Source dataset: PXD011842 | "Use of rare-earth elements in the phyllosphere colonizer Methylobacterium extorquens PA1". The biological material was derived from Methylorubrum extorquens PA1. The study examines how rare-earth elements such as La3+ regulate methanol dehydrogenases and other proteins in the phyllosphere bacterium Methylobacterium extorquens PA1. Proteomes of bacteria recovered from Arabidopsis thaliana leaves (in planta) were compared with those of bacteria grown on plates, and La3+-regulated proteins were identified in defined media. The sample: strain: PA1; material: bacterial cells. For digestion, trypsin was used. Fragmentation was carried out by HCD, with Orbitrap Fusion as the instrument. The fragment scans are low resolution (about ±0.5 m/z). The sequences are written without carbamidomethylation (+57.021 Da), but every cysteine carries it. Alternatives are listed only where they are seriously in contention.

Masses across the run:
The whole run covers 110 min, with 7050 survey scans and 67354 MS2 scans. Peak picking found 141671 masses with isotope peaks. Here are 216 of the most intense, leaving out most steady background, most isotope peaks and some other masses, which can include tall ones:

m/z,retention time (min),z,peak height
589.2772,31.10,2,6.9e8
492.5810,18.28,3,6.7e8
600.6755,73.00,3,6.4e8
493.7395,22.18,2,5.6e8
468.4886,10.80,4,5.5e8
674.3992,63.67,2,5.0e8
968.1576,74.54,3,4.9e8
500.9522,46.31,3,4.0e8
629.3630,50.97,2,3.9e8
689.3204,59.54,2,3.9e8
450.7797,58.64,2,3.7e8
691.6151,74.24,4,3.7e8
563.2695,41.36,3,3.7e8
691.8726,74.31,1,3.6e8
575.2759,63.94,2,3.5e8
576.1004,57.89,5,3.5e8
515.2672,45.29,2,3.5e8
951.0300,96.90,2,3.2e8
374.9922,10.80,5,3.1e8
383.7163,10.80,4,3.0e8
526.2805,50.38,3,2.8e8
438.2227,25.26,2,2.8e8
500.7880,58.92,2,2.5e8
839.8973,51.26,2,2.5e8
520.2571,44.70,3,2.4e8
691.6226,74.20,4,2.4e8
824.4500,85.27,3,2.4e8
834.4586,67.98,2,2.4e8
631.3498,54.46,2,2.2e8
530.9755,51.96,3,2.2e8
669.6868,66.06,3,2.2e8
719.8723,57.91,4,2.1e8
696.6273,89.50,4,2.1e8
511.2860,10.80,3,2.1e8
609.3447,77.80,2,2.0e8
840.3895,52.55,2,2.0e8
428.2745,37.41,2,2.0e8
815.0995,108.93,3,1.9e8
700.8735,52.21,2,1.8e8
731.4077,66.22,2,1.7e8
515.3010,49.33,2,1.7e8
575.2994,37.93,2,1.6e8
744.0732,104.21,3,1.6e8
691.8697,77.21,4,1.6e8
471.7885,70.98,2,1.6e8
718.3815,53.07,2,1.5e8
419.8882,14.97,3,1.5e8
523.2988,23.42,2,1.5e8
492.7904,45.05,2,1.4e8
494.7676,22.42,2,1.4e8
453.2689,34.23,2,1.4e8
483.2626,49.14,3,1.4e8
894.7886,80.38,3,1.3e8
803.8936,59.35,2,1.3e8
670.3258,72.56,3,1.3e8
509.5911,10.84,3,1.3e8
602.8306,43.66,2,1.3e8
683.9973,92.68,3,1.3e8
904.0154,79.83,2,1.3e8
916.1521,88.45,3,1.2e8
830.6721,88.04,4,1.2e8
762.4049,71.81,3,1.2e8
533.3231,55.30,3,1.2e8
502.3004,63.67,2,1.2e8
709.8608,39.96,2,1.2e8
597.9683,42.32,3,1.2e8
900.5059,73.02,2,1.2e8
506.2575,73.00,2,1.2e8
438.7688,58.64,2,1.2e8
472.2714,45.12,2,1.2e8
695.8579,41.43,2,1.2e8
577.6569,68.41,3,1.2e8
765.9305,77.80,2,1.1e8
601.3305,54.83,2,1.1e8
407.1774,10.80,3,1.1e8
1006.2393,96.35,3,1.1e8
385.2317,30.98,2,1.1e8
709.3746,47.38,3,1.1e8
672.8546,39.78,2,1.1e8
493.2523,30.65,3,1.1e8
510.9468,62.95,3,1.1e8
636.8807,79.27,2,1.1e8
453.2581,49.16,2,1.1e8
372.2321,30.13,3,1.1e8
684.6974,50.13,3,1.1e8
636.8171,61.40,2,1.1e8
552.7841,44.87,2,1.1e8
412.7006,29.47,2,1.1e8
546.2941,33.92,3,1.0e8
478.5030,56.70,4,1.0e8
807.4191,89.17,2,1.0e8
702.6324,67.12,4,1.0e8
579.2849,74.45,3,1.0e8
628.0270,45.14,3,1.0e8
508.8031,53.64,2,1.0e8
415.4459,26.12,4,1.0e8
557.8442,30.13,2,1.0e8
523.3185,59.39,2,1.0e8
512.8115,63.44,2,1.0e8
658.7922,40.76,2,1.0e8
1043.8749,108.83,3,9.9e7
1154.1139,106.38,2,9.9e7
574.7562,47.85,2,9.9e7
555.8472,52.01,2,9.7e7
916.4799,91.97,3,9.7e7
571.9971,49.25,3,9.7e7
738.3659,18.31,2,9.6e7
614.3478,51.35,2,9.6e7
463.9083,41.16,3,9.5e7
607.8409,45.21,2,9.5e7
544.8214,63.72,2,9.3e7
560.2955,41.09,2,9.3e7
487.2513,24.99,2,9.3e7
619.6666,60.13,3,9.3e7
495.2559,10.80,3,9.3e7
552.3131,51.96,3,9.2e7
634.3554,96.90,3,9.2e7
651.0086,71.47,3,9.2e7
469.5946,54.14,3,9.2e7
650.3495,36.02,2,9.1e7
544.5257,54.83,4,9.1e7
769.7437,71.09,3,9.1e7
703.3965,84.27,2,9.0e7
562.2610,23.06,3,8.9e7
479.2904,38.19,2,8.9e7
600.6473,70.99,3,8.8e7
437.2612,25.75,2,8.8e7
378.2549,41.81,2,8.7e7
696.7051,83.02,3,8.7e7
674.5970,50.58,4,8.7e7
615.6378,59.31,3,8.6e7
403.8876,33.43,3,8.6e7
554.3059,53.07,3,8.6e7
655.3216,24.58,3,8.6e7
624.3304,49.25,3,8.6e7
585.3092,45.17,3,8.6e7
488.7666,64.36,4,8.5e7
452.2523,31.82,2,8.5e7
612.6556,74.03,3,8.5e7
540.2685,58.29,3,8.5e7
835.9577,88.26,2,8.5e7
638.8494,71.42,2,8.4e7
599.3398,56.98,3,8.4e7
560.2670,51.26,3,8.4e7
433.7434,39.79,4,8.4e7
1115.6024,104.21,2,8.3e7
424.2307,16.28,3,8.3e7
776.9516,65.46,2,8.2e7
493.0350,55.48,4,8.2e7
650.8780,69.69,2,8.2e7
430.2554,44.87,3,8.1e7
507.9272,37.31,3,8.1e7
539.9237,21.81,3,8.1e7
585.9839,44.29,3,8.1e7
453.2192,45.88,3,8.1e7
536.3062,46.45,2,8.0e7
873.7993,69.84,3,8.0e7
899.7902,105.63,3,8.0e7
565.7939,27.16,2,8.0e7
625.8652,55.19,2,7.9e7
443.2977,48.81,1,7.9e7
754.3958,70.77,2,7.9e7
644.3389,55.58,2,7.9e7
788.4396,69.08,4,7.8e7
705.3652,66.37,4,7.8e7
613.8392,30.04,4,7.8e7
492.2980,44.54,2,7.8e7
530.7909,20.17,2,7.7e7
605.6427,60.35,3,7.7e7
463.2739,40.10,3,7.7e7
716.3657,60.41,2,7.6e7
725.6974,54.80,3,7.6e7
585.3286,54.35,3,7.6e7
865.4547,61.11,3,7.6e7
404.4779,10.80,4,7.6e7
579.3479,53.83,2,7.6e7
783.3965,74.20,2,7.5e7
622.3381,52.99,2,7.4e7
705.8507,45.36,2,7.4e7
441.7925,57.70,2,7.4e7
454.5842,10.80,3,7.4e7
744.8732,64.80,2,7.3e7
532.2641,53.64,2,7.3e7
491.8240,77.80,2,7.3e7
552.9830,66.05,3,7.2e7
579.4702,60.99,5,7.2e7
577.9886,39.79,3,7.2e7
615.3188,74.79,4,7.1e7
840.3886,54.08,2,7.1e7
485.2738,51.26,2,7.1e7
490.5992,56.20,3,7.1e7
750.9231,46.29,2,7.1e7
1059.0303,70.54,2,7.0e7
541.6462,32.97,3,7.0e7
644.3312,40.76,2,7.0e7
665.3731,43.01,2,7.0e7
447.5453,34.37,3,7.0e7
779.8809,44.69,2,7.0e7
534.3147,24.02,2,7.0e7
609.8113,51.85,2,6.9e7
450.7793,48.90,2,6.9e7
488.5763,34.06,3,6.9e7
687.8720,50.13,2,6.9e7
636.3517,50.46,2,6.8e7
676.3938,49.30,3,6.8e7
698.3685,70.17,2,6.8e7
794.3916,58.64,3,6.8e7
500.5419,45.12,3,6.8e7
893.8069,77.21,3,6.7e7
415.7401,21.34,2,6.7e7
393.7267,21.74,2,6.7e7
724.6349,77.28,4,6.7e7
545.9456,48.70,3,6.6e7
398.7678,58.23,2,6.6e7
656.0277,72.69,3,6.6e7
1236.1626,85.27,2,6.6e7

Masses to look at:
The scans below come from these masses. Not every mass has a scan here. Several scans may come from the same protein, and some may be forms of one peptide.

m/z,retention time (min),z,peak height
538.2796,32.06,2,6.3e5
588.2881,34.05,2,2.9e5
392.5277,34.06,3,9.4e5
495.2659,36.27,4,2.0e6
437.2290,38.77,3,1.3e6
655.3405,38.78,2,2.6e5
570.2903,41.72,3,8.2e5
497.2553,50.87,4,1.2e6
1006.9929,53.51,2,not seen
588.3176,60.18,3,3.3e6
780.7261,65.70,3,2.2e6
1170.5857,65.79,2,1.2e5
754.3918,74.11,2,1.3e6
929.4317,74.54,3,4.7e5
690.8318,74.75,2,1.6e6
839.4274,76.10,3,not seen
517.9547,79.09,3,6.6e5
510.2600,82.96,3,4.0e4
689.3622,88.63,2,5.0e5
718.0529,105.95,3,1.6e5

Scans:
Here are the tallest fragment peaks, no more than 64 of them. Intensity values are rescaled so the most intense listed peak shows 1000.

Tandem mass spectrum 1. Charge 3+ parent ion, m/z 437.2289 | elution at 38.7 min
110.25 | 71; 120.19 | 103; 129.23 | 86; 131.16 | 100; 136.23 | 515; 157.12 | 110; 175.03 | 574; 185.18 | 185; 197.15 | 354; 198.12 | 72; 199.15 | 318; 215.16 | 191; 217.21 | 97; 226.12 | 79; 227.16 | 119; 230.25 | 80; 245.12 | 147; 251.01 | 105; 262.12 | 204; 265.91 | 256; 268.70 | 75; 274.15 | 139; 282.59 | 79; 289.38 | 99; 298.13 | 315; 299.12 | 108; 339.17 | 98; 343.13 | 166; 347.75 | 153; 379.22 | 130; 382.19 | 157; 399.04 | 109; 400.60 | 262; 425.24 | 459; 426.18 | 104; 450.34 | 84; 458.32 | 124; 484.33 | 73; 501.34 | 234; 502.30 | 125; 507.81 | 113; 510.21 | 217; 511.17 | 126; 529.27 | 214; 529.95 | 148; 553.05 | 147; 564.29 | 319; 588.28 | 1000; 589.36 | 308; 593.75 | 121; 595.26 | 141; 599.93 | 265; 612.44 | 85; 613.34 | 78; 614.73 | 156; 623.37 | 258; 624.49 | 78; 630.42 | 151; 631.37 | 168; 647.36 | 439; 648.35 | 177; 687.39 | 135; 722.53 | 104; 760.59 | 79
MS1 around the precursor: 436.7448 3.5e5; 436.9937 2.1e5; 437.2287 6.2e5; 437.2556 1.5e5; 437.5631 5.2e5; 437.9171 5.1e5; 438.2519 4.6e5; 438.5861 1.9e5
Top hit: MIHQLVYYSR (0.99)
Source protein: BLUF domain-containing protein (KEC54_00355, A0AAX3WHP2, Methylorubrum extorquens)
Peak assignments:
mz,ion
588.28,y4
175.03,y1
136.23,Imm-Y
425.24,y3
589.36,y4 isotope
623.37,b5
510.21,b4
262.12,y2
382.19,b3
245.12,b2
687.39,y5
227.16,b2-H2O
157.12,y1-H2O
426.18,y3 isotope
217.21,a2
624.49,b5 isotope
110.25,Imm-H

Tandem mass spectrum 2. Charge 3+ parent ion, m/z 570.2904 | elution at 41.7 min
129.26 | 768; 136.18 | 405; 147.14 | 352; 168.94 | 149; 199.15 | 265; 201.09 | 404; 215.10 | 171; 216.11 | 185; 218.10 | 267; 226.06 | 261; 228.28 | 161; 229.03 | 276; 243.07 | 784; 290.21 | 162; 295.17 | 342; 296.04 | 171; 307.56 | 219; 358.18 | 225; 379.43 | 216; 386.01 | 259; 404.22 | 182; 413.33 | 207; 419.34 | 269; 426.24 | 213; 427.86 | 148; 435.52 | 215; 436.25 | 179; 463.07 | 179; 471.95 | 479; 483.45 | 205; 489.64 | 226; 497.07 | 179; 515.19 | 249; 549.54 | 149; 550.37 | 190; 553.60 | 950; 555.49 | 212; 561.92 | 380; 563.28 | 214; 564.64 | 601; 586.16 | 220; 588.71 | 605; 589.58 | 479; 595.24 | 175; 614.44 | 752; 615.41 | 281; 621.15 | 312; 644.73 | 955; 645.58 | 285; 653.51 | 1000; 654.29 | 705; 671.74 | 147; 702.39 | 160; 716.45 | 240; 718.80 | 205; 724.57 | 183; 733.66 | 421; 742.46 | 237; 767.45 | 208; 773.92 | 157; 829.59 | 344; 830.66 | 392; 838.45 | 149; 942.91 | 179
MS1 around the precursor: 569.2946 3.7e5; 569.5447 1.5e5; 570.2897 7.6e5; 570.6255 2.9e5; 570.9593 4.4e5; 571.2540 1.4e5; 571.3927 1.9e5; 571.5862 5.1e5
Top hit: EGGCEAYLSKPISVAK (0.99)
Source protein: Response regulator (BK022_20790, A0A1S1P5L4, Methylorubrum extorquens)
Peak assignments:
mz,ion
653.51,y12^2 or b12^2
553.60,y10^2
614.44,y6
588.71,y11^2
564.64,precursor-H2O^3
471.95,y9^2
733.66,y13^2
136.18,Imm-Y
147.14,y1
829.59,y8
615.41,y6 isotope
218.10,y2
226.06,b3-H2O
515.19,b5-H2O
742.46,y7
586.16,b6-H2O
767.45,b7
216.11,a3
724.57,y7-H2O or y13-H2O^2
404.22,y4 or b4

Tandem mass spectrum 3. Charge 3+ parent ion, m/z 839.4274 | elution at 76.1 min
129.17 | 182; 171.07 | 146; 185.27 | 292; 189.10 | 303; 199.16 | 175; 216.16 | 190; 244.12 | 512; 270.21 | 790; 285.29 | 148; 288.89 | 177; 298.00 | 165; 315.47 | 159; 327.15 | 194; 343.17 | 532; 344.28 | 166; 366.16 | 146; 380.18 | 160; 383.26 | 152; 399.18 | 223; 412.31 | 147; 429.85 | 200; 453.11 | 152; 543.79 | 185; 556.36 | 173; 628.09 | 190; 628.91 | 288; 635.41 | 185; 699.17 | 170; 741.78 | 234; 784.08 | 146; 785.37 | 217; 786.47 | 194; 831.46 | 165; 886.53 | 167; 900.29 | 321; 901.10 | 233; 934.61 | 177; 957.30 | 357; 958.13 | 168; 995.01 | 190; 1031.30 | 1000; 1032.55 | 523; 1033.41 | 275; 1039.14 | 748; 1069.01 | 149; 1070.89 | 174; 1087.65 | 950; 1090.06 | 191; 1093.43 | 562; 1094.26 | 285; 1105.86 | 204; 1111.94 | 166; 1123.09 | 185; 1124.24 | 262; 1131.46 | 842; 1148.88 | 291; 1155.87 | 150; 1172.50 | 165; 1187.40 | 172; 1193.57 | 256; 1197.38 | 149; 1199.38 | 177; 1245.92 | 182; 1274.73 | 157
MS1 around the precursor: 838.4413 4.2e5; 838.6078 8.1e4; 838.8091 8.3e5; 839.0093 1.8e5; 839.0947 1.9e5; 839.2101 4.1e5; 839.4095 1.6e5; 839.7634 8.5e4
Top hit: unidentified

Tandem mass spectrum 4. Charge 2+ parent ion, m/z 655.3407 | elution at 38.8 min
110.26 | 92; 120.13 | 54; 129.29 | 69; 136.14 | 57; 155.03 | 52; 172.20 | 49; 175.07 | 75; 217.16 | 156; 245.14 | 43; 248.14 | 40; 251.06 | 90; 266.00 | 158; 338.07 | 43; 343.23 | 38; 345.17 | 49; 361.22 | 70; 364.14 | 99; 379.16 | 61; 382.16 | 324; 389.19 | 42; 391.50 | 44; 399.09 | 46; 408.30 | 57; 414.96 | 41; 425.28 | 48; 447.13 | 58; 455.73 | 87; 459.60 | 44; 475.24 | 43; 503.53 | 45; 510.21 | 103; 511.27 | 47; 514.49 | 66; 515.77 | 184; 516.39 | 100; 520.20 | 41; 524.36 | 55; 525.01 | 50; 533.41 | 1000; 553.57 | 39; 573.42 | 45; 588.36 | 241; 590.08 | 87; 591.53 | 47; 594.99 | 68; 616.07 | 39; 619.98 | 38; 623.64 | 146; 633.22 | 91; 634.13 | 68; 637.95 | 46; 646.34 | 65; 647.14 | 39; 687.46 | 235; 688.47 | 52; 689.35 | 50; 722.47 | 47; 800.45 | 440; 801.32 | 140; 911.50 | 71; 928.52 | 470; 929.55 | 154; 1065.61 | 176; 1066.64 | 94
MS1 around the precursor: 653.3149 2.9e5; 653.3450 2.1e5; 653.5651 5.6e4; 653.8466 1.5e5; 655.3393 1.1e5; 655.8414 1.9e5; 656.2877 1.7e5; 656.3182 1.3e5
The same neutral mass as scan 1, at another charge and at about the same time. Shared peaks include scan 1's b3, b4, y1, y3, y4 and y5.
Top hit: MIHQLVYYSR (0.99)
Source protein: BLUF domain-containing protein (KEC54_00355, A0AAX3WHP2, Methylorubrum extorquens)
Peak assignments:
mz,ion
533.41,y8^2
928.52,y7
800.45,y6
382.16,b3
588.36,y4
687.46,y5
1065.61,y8
217.16,a2
929.55,y7 isotope
801.32,y6 isotope
510.21,b4
364.14,b3-H2O
1066.64,y8 isotope
110.26,Imm-H
455.73,y7-H2O^2
590.08,y9^2
175.07,y1
911.50,y7-NH3
646.34,precursor-H2O^2
408.30,y3-NH3
136.14,Imm-Y
688.47,y5 isotope
425.28,y3
511.27,b4 isotope
722.47,b6

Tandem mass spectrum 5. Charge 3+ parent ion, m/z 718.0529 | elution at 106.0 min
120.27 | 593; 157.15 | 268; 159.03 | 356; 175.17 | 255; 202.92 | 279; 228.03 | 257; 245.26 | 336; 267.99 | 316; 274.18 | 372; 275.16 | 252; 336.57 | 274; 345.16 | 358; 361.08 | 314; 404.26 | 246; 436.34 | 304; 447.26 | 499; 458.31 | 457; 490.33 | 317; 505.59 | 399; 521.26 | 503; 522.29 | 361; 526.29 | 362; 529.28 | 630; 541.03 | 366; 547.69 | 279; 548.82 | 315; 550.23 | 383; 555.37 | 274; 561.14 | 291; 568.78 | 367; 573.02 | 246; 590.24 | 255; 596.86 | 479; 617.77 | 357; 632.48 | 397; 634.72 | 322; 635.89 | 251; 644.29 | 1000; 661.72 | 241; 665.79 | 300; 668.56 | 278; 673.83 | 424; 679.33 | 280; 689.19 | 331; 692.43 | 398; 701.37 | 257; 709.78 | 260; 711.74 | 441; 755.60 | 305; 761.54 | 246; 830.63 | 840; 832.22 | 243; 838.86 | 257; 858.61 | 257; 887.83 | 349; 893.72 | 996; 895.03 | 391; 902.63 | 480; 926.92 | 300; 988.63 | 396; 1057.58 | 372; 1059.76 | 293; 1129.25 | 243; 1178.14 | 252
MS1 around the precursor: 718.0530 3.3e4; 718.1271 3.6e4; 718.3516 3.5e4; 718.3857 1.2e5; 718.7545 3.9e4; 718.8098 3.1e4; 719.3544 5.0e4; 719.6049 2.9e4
Top hit: AAVEPVAALAAEASAWDALAVR (0.99)
Source protein: GNAT family N-acetyltransferase (KEC54_04940, A0AAX3WJG8, Methylorubrum extorquens)
Peak assignments:
mz,ion
644.29,y6
830.63,y7
529.28,y5
458.31,y4
988.63,y9
274.18,y2
345.16,y3
159.03,Imm-W
665.79,y13^2
1059.76,y10
547.69,b12^2
157.15,y1-H2O
838.86,b18-H2O^2
175.17,y1
661.72,b15^2

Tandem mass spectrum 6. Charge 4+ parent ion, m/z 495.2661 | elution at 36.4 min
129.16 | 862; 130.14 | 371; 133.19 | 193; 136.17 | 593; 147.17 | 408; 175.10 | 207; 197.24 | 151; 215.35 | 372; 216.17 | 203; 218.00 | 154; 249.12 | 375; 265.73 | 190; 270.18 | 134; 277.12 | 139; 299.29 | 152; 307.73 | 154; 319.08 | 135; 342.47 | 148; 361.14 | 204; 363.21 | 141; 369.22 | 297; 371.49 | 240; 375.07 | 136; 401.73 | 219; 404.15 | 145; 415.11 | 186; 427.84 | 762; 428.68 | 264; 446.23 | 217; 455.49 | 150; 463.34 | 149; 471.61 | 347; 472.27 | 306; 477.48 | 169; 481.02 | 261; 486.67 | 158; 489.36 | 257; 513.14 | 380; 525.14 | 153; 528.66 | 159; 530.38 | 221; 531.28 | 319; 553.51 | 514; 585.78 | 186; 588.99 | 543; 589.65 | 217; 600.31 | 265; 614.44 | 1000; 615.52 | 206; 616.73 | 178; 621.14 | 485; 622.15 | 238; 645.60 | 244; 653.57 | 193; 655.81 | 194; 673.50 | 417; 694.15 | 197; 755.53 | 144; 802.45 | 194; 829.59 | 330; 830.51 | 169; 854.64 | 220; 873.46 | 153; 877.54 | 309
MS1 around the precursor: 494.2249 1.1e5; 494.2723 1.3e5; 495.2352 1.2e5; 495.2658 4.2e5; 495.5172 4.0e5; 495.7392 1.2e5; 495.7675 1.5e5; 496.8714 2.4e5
Against scan 2, the neutral mass is about 269.19 Da heavier. Recurring here: that scan's y1, y6, y8, y9^2, y10^2 and y11^2.
Top hit: IREGGCEAYLSKPISVAK (0.99)
Source protein: Response regulator (BK022_20790, A0A1S1P5L4, Methylorubrum extorquens)
Peak assignments:
mz,ion
614.44,y6
129.16,y1-H2O
136.17,Imm-Y
588.99,y11^2
553.51,y10^2
673.50,b6
147.17,y1
471.61,y9^2
829.59,y8
401.73,b7^2
615.52,y6 isotope
802.45,b7
653.57,y12^2
830.51,y8 isotope
307.73,y6^2
873.46,b8
299.29,y3-H2O
270.18,b2

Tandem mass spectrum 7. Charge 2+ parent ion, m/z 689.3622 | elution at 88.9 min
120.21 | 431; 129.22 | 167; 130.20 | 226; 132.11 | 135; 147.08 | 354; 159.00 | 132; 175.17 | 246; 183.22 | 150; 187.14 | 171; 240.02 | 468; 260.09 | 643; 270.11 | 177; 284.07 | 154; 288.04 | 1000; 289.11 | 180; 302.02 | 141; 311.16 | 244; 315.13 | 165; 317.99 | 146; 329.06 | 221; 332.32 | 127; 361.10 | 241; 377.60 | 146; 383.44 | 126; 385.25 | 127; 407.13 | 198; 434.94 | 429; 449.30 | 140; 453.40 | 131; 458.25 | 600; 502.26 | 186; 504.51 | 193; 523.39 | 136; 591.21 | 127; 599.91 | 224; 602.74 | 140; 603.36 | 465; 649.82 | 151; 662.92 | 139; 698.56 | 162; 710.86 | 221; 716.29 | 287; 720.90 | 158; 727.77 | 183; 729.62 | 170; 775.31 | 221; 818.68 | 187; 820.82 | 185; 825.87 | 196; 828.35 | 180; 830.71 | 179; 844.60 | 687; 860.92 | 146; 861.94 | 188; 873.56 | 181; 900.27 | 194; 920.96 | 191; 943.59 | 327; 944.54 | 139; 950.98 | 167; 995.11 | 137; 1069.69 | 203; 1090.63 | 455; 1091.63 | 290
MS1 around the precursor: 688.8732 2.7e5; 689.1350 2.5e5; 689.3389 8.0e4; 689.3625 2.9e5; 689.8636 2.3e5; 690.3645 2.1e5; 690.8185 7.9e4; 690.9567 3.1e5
Top hit: TWFVQILEGER (0.99)
Source protein: BLUF domain-containing protein (KEC54_00355, A0AAX3WHP2, Methylorubrum extorquens)
Peak assignments:
mz,ion
288.04,b2
844.60,y7
260.09,a2
603.36,y5
1090.63,y9
120.21,Imm-F
434.94,b3
943.59,y8
1091.63,y9 isotope
716.29,y6
175.17,y1
361.10,y3
775.31,b6
407.13,a3
270.11,b2-H2O
944.54,y8 isotope
159.00,Imm-W

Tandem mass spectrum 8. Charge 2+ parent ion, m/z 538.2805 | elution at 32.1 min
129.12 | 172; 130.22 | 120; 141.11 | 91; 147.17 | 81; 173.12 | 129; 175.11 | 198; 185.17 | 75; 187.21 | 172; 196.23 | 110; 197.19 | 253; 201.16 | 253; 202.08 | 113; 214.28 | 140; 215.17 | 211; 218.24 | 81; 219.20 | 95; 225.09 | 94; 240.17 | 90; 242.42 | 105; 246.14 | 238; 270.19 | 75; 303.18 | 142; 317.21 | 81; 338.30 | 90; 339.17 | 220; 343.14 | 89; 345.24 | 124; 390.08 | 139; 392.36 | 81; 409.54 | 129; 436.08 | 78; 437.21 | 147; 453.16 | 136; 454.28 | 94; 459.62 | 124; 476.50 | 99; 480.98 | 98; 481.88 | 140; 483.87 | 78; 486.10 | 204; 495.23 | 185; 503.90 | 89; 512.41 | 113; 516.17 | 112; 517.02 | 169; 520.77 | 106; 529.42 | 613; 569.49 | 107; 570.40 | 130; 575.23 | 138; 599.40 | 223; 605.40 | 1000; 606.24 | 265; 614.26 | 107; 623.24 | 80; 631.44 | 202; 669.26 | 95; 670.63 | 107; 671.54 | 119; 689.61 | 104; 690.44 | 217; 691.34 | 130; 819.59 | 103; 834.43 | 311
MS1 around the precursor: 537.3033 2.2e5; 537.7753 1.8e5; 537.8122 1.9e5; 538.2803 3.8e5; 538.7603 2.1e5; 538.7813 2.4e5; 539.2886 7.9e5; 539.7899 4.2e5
Top hit: QLNDPYVAR (0.85)
Source protein: Ribosomal RNA large subunit methyltransferase E (rlmE, A0A1S1P0R3, Methylorubrum extorquens)
Peak assignments:
mz,ion
605.40,y5
529.42,precursor-H2O^2
834.43,y7
606.24,y5 isotope
246.14,y2
339.17,b3-NH3
175.11,y1
214.28,a2
453.16,b4-H2O
345.24,y3
225.09,b2-NH3
338.30,b3-H2O

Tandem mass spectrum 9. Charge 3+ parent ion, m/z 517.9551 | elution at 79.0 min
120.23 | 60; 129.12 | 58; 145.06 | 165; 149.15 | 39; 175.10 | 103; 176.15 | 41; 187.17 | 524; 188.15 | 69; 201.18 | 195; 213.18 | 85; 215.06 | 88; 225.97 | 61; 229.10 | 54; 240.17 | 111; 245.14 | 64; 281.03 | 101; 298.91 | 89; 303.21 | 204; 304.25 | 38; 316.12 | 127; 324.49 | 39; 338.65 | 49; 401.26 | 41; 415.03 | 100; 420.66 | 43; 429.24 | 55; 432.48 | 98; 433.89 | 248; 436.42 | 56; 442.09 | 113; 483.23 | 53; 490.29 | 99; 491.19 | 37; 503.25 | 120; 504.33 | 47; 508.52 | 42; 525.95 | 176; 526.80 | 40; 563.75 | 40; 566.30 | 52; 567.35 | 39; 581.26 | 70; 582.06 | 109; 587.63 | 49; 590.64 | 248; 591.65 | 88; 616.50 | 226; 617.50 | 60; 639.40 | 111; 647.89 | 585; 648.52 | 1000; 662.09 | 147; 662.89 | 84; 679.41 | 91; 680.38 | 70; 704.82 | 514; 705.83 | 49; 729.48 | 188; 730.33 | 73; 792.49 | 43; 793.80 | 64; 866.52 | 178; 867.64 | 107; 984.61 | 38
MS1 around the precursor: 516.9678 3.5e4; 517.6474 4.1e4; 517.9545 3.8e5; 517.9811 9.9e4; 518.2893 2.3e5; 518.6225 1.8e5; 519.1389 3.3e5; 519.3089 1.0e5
Top hit: unidentified

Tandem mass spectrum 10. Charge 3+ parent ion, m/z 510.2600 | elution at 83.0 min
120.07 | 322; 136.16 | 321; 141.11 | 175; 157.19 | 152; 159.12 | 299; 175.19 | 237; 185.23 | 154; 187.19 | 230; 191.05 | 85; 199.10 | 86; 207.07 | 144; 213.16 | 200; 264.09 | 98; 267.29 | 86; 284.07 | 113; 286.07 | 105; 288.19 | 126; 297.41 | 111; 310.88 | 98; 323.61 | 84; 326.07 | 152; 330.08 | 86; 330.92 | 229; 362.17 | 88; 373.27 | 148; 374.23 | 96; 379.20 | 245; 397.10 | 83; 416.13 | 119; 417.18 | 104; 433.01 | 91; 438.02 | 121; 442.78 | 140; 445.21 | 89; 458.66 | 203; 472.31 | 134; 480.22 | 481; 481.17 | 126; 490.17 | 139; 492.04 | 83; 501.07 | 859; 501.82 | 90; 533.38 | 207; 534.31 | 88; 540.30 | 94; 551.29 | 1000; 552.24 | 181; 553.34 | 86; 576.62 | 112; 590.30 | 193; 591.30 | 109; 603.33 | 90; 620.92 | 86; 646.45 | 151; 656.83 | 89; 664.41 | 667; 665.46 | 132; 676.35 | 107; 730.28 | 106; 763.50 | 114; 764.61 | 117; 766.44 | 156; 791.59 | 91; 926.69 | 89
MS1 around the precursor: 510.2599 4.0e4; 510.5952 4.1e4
Top hit: ADSSELYVLATGFR (0.99)
Source protein: Ribosomal RNA large subunit methyltransferase E (rlmE, A0A1S1P0R3, Methylorubrum extorquens)
Peak assignments:
mz,ion
551.29,y5
664.41,y6
480.22,y4
120.07,Imm-F
136.16,Imm-Y
159.12,a2
379.20,y3
175.19,y1
187.19,b2
552.24,y5 isotope
766.44,b7
490.17,b5
665.46,y6 isotope
481.17,y4 isotope
763.50,y7
603.33,b6
362.17,y3-NH3

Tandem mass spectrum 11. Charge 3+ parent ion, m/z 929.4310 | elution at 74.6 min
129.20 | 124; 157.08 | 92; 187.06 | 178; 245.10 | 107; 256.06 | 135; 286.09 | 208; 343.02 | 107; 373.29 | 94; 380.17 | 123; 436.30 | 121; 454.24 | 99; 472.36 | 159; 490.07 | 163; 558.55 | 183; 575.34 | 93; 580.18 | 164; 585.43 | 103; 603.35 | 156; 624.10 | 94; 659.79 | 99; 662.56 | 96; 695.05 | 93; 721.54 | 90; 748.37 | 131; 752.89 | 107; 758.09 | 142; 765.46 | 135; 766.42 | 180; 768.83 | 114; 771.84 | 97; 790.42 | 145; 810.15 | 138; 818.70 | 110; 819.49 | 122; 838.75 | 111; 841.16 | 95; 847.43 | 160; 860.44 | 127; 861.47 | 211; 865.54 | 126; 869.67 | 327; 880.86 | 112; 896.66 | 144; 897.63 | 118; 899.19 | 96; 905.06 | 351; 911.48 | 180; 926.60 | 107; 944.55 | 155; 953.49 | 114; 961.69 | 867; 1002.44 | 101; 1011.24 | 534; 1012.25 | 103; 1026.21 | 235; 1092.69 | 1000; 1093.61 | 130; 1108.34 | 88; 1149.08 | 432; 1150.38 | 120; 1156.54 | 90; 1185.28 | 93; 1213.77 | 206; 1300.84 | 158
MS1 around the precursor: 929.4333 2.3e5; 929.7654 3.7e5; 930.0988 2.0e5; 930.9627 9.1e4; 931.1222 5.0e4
Relative to scan 10, the neutral mass is about 1257.51 Da heavier. Shared peaks include scan 10's b2, b6 and b7.
Top hit: ADSSELYVLATGFRGEAGAKDAADEQD (0.90)
Source protein: Ribosomal RNA large subunit methyltransferase E (rlmE, A0A1S1P0R3, Methylorubrum extorquens)
Peak assignments:
mz,ion
1092.69,y21^2
961.69,y19^2
1011.24,y20^2
1149.08,y22^2
905.06,y18^2
869.67,y17^2
1213.77,y23^2
766.42,b7
187.06,b2
580.18,y17^3
490.07,b5 or b9^2
847.43,b8-H2O
1300.84,y25^2
603.35,b6
790.42,y15^2
256.06,b3-H2O
748.37,b7-H2O
865.54,b8
838.75,y24^3
245.10,y2-NH3
575.34,a6

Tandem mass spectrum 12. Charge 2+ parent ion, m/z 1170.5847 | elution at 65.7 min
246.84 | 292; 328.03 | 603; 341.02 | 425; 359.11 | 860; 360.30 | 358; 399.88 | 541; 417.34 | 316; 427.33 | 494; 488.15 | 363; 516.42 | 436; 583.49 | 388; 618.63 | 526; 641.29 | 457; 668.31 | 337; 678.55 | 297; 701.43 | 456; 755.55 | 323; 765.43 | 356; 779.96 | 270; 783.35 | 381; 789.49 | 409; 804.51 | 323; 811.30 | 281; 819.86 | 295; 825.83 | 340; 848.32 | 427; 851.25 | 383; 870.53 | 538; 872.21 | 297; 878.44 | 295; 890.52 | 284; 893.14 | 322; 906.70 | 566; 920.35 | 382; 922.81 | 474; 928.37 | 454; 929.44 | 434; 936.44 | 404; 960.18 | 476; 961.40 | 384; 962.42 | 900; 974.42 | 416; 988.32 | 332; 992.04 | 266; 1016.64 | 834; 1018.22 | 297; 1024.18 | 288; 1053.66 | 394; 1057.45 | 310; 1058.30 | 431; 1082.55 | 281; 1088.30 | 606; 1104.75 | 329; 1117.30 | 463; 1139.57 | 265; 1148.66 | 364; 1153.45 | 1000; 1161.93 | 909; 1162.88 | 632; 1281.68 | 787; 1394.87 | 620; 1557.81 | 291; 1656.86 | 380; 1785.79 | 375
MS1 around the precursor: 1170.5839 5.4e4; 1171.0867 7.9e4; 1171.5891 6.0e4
Top hit: TPEVQEVYLQHGFGGPLEPSR (0.99)
Source protein: BLUF domain-containing protein (KEC54_00355, A0AAX3WHP2, Methylorubrum extorquens)
Peak assignments:
mz,ion
1153.45,y11
1161.93,precursor-H2O^2
359.11,y3
1016.64,y10
1281.68,y12
1394.87,y13
328.03,b3
427.33,b4
641.29,y12^2
783.35,b7
1656.86,y15
1785.79,y16
488.15,y4
765.43,b7-H2O
755.55,y7
819.86,y15-H2O^2
1557.81,y14

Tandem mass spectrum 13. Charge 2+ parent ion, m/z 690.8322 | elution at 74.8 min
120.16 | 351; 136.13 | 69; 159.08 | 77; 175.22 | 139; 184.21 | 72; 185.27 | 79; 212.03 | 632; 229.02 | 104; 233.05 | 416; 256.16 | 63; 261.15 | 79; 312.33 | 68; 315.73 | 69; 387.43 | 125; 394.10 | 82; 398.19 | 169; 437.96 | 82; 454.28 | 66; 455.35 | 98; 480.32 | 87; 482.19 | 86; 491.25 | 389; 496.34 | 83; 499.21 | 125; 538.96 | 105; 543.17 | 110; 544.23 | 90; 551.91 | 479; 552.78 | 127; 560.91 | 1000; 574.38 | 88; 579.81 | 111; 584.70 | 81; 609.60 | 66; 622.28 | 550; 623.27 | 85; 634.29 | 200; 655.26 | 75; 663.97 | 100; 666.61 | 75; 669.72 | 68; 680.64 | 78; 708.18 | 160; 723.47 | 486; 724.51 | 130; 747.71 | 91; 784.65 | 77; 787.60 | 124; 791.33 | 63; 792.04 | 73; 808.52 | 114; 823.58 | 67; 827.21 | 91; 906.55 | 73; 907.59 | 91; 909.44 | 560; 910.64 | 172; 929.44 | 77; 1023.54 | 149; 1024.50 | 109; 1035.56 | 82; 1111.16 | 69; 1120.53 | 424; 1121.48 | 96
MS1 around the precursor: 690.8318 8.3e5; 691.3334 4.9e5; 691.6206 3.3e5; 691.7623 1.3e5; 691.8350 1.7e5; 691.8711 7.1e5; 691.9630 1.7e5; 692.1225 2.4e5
Top hit: LFPNWTMGGAMR (0.99)
Source protein: BLUF domain-containing protein (KEC54_00355, A0AAX3WHP2, Methylorubrum extorquens)
Peak assignments:
mz,ion
560.91,y10^2
909.44,y8
622.28,y6
723.47,y7
551.91,y10-H2O^2
1120.53,y10
491.25,y5
120.16,Imm-F
634.29,y11^2
910.64,y8 isotope
1023.54,y9
175.22,y1
724.51,y7 isotope
1024.50,y9 isotope
455.35,b4-NH3 or y8^2
1121.48,y10 isotope
623.27,y6 isotope
261.15,b2
929.44,b8-H2O
159.08,Imm-W
454.28,b4-H2O

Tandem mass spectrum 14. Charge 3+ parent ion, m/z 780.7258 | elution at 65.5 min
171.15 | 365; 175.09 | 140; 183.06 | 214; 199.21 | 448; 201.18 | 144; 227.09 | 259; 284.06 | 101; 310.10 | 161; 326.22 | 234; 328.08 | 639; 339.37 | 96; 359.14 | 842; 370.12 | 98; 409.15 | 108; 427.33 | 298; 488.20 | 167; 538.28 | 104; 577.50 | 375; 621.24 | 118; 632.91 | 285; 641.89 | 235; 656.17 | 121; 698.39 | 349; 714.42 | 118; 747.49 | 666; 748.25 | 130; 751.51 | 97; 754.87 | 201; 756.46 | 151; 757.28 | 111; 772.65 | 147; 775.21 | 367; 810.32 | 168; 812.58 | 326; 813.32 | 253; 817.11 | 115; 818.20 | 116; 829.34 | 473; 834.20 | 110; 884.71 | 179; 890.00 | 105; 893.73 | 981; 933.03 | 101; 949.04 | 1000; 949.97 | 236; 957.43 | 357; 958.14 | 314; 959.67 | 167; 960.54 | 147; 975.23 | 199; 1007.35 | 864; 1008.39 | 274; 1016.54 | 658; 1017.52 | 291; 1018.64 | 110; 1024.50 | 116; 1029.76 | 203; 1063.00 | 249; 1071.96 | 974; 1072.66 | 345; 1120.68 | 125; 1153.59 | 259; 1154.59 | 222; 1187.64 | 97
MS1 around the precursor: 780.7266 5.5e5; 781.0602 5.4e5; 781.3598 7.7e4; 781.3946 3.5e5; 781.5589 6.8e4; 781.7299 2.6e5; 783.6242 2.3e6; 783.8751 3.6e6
The same neutral mass as scan 12, in a different charge state and at about the same time. Recurring here: scan 12's b3, b4, y3, y4, y10 and y11.
Top hit: TPEVQEVYLQHGFGGPLEPSR (0.99)
Source protein: BLUF domain-containing protein (KEC54_00355, A0AAX3WHP2, Methylorubrum extorquens)
Peak assignments:
mz,ion
893.73,y16^2
1071.96,y19^2
1007.35,y18^2
359.14,y3
747.49,y20^3
1016.54,y10
328.08,b3
829.34,y15^2
199.21,b2
577.50,y11^2
171.15,a2
957.43,y17^2
698.39,y6
812.58,y8
427.33,b4
1017.52,y10 isotope
1153.59,y11
1154.59,y11 isotope
959.67,y9
488.20,y4
310.10,b3-H2O
175.09,y1
409.15,b4-H2O
538.28,b5-NH3
1187.64,b10

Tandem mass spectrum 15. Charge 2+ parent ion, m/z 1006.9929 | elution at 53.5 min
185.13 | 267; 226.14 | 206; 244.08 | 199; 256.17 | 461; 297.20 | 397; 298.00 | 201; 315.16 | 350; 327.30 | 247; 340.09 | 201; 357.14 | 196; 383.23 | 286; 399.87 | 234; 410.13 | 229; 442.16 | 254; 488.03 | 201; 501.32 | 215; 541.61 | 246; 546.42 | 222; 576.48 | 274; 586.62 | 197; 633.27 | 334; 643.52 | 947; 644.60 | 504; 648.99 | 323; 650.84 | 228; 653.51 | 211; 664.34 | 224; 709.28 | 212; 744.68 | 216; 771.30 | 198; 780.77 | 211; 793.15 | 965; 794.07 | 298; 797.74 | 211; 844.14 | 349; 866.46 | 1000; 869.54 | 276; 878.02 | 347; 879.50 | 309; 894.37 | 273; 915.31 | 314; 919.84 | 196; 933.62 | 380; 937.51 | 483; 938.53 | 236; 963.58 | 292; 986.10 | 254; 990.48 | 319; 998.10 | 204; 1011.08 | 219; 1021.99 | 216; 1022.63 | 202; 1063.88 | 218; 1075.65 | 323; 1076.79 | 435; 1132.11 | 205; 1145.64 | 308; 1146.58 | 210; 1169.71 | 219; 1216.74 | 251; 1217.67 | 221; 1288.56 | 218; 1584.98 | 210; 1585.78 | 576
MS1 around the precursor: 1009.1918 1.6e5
Top hit: no confident match

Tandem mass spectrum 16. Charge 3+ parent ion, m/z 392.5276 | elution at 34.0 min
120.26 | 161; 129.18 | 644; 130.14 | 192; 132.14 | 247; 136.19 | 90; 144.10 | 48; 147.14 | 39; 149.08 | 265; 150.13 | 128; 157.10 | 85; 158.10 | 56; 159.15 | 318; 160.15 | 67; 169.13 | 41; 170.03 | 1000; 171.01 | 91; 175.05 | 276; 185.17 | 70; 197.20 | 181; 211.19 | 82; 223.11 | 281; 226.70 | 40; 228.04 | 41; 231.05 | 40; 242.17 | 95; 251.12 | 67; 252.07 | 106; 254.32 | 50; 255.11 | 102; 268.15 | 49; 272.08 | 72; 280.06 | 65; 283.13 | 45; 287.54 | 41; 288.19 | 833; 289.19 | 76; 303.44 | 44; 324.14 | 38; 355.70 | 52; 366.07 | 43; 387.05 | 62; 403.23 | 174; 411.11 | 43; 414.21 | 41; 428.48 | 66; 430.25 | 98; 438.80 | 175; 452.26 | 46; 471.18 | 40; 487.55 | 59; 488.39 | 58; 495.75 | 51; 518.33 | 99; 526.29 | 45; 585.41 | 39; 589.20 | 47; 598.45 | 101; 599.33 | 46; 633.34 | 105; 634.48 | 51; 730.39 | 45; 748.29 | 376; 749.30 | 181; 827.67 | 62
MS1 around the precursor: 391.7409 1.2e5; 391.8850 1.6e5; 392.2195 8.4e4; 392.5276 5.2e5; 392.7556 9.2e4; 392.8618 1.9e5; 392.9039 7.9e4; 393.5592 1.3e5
Top hit: WLKDDDDLR (0.99)
Source protein: Response regulator (BK022_20790, A0A1S1P5L4, Methylorubrum extorquens)
Peak assignments:
mz,ion
288.19,y2
748.29,y6
159.15,Imm-W
175.05,y1
749.30,y6 isotope
438.80,y7^2
403.23,y3
633.34,y5
518.33,y4
157.10,y1-H2O
634.48,y5 isotope
526.29,b4-NH3

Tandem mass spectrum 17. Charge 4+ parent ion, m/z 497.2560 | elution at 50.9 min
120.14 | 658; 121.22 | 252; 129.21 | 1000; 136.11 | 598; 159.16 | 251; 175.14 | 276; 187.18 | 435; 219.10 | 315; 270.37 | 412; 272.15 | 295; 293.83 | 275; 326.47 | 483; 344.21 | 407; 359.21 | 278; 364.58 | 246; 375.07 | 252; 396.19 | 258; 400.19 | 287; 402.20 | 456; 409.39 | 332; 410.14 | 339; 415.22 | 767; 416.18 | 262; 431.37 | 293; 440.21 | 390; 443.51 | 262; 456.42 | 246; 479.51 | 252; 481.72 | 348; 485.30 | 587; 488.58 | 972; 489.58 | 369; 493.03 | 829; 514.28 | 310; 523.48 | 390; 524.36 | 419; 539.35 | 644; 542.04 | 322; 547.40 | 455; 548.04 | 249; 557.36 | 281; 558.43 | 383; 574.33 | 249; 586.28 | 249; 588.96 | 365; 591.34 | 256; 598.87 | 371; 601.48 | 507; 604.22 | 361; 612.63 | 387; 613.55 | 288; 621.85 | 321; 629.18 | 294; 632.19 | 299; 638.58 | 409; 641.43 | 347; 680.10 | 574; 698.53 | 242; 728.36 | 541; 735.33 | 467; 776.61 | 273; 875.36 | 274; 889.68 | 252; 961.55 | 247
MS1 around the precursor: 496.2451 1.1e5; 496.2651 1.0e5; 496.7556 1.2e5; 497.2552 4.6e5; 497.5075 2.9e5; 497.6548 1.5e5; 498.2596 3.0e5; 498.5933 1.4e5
Top hit: unassigned

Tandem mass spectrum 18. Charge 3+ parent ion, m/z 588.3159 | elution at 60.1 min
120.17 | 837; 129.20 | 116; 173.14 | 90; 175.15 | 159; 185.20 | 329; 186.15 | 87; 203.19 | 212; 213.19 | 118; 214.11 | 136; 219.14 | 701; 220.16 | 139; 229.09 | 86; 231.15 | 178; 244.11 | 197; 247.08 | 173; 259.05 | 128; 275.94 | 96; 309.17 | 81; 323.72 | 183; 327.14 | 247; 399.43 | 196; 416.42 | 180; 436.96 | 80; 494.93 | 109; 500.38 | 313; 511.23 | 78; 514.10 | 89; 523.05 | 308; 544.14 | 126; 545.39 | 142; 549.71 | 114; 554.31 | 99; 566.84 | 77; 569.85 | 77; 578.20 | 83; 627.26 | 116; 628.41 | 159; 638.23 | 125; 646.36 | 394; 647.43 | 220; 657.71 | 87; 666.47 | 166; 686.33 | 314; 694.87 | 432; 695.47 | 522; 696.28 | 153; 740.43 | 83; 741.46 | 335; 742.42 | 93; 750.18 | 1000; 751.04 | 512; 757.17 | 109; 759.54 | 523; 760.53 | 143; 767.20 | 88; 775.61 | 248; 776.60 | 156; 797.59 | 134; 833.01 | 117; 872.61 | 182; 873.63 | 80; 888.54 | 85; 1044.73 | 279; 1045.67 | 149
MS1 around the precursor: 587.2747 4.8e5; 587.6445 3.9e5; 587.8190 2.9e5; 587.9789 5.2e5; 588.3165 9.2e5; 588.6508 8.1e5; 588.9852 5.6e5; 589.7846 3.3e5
Top hit: VFQGGTEGDLLTELKR (0.99)
Source protein: Ribosomal RNA large subunit methyltransferase E (rlmE, A0A1S1P0R3, Methylorubrum extorquens)
Peak assignments:
mz,ion
120.17,Imm-F
219.14,a2
759.54,y6
694.87,y13^2
646.36,y5
523.05,y9^2
1044.73,y9
647.43,y5 isotope
872.61,y7
416.42,y3
247.08,b2
666.47,y12^2
628.41,y5-H2O
175.15,y1
1045.67,y9 isotope
760.53,y6 isotope
545.39,y4
638.23,y11^2
229.09,b2-H2O
873.63,y7 isotope

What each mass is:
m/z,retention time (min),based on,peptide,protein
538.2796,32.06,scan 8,QLNDPYVAR,rlmE
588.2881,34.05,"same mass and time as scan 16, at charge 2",WLKDDDDLR,Response regulator (A0A1S1P5L4)
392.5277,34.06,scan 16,WLKDDDDLR,Response regulator (A0A1S1P5L4)
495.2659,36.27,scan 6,IREGGCEAYLSKPISVAK,Response regulator (A0A1S1P5L4)
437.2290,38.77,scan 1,MIHQLVYYSR,BLUF domain-containing protein (A0AAX3WHP2)
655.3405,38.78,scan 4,MIHQLVYYSR,BLUF domain-containing protein (A0AAX3WHP2)
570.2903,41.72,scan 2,EGGCEAYLSKPISVAK,Response regulator (A0A1S1P5L4)
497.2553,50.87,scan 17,unassigned,-
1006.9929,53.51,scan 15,unassigned,-
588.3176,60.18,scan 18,VFQGGTEGDLLTELKR,rlmE
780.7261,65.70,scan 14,TPEVQEVYLQHGFGGPLEPSR,BLUF domain-containing protein (A0AAX3WHP2)
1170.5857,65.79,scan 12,TPEVQEVYLQHGFGGPLEPSR,BLUF domain-containing protein (A0AAX3WHP2)
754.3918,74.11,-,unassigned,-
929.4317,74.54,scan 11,ADSSELYVLATGFRGEAGAKDAADEQD,rlmE
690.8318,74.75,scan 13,LFPNWTMGGAMR,BLUF domain-containing protein (A0AAX3WHP2)
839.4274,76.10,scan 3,unassigned,-
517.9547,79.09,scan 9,unassigned,-
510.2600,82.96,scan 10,ADSSELYVLATGFR,rlmE
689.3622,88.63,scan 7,TWFVQILEGER,BLUF domain-containing protein (A0AAX3WHP2)
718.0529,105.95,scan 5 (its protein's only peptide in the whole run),AAVEPVAALAAEASAWDALAVR,GNAT family N-acetyltransferase (A0AAX3WJG8) (rests on one peptide)

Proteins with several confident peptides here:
- Scans 1, 4, 7, 12, 13 and 14: 4 peptides of BLUF domain-containing protein (KEC54_00355, A0AAX3WHP2, Methylorubrum extorquens). These scans cover residues 1-10, 49-59 and 90-122 of its 150 residues.
- Scans 2, 6 and 16: 3 peptides of Response regulator (BK022_20790, A0A1S1P5L4, Methylorubrum extorquens). These scans cover residues 67-75 and 94-111 of its 126 residues.
- Scans 8, 10, 11 and 18: 4 peptides of Ribosomal RNA large subunit methyltransferase E (rlmE, A0A1S1P0R3, Methylorubrum extorquens). These scans cover residues 36-44, 183-198 and 213-239 of its 239 residues.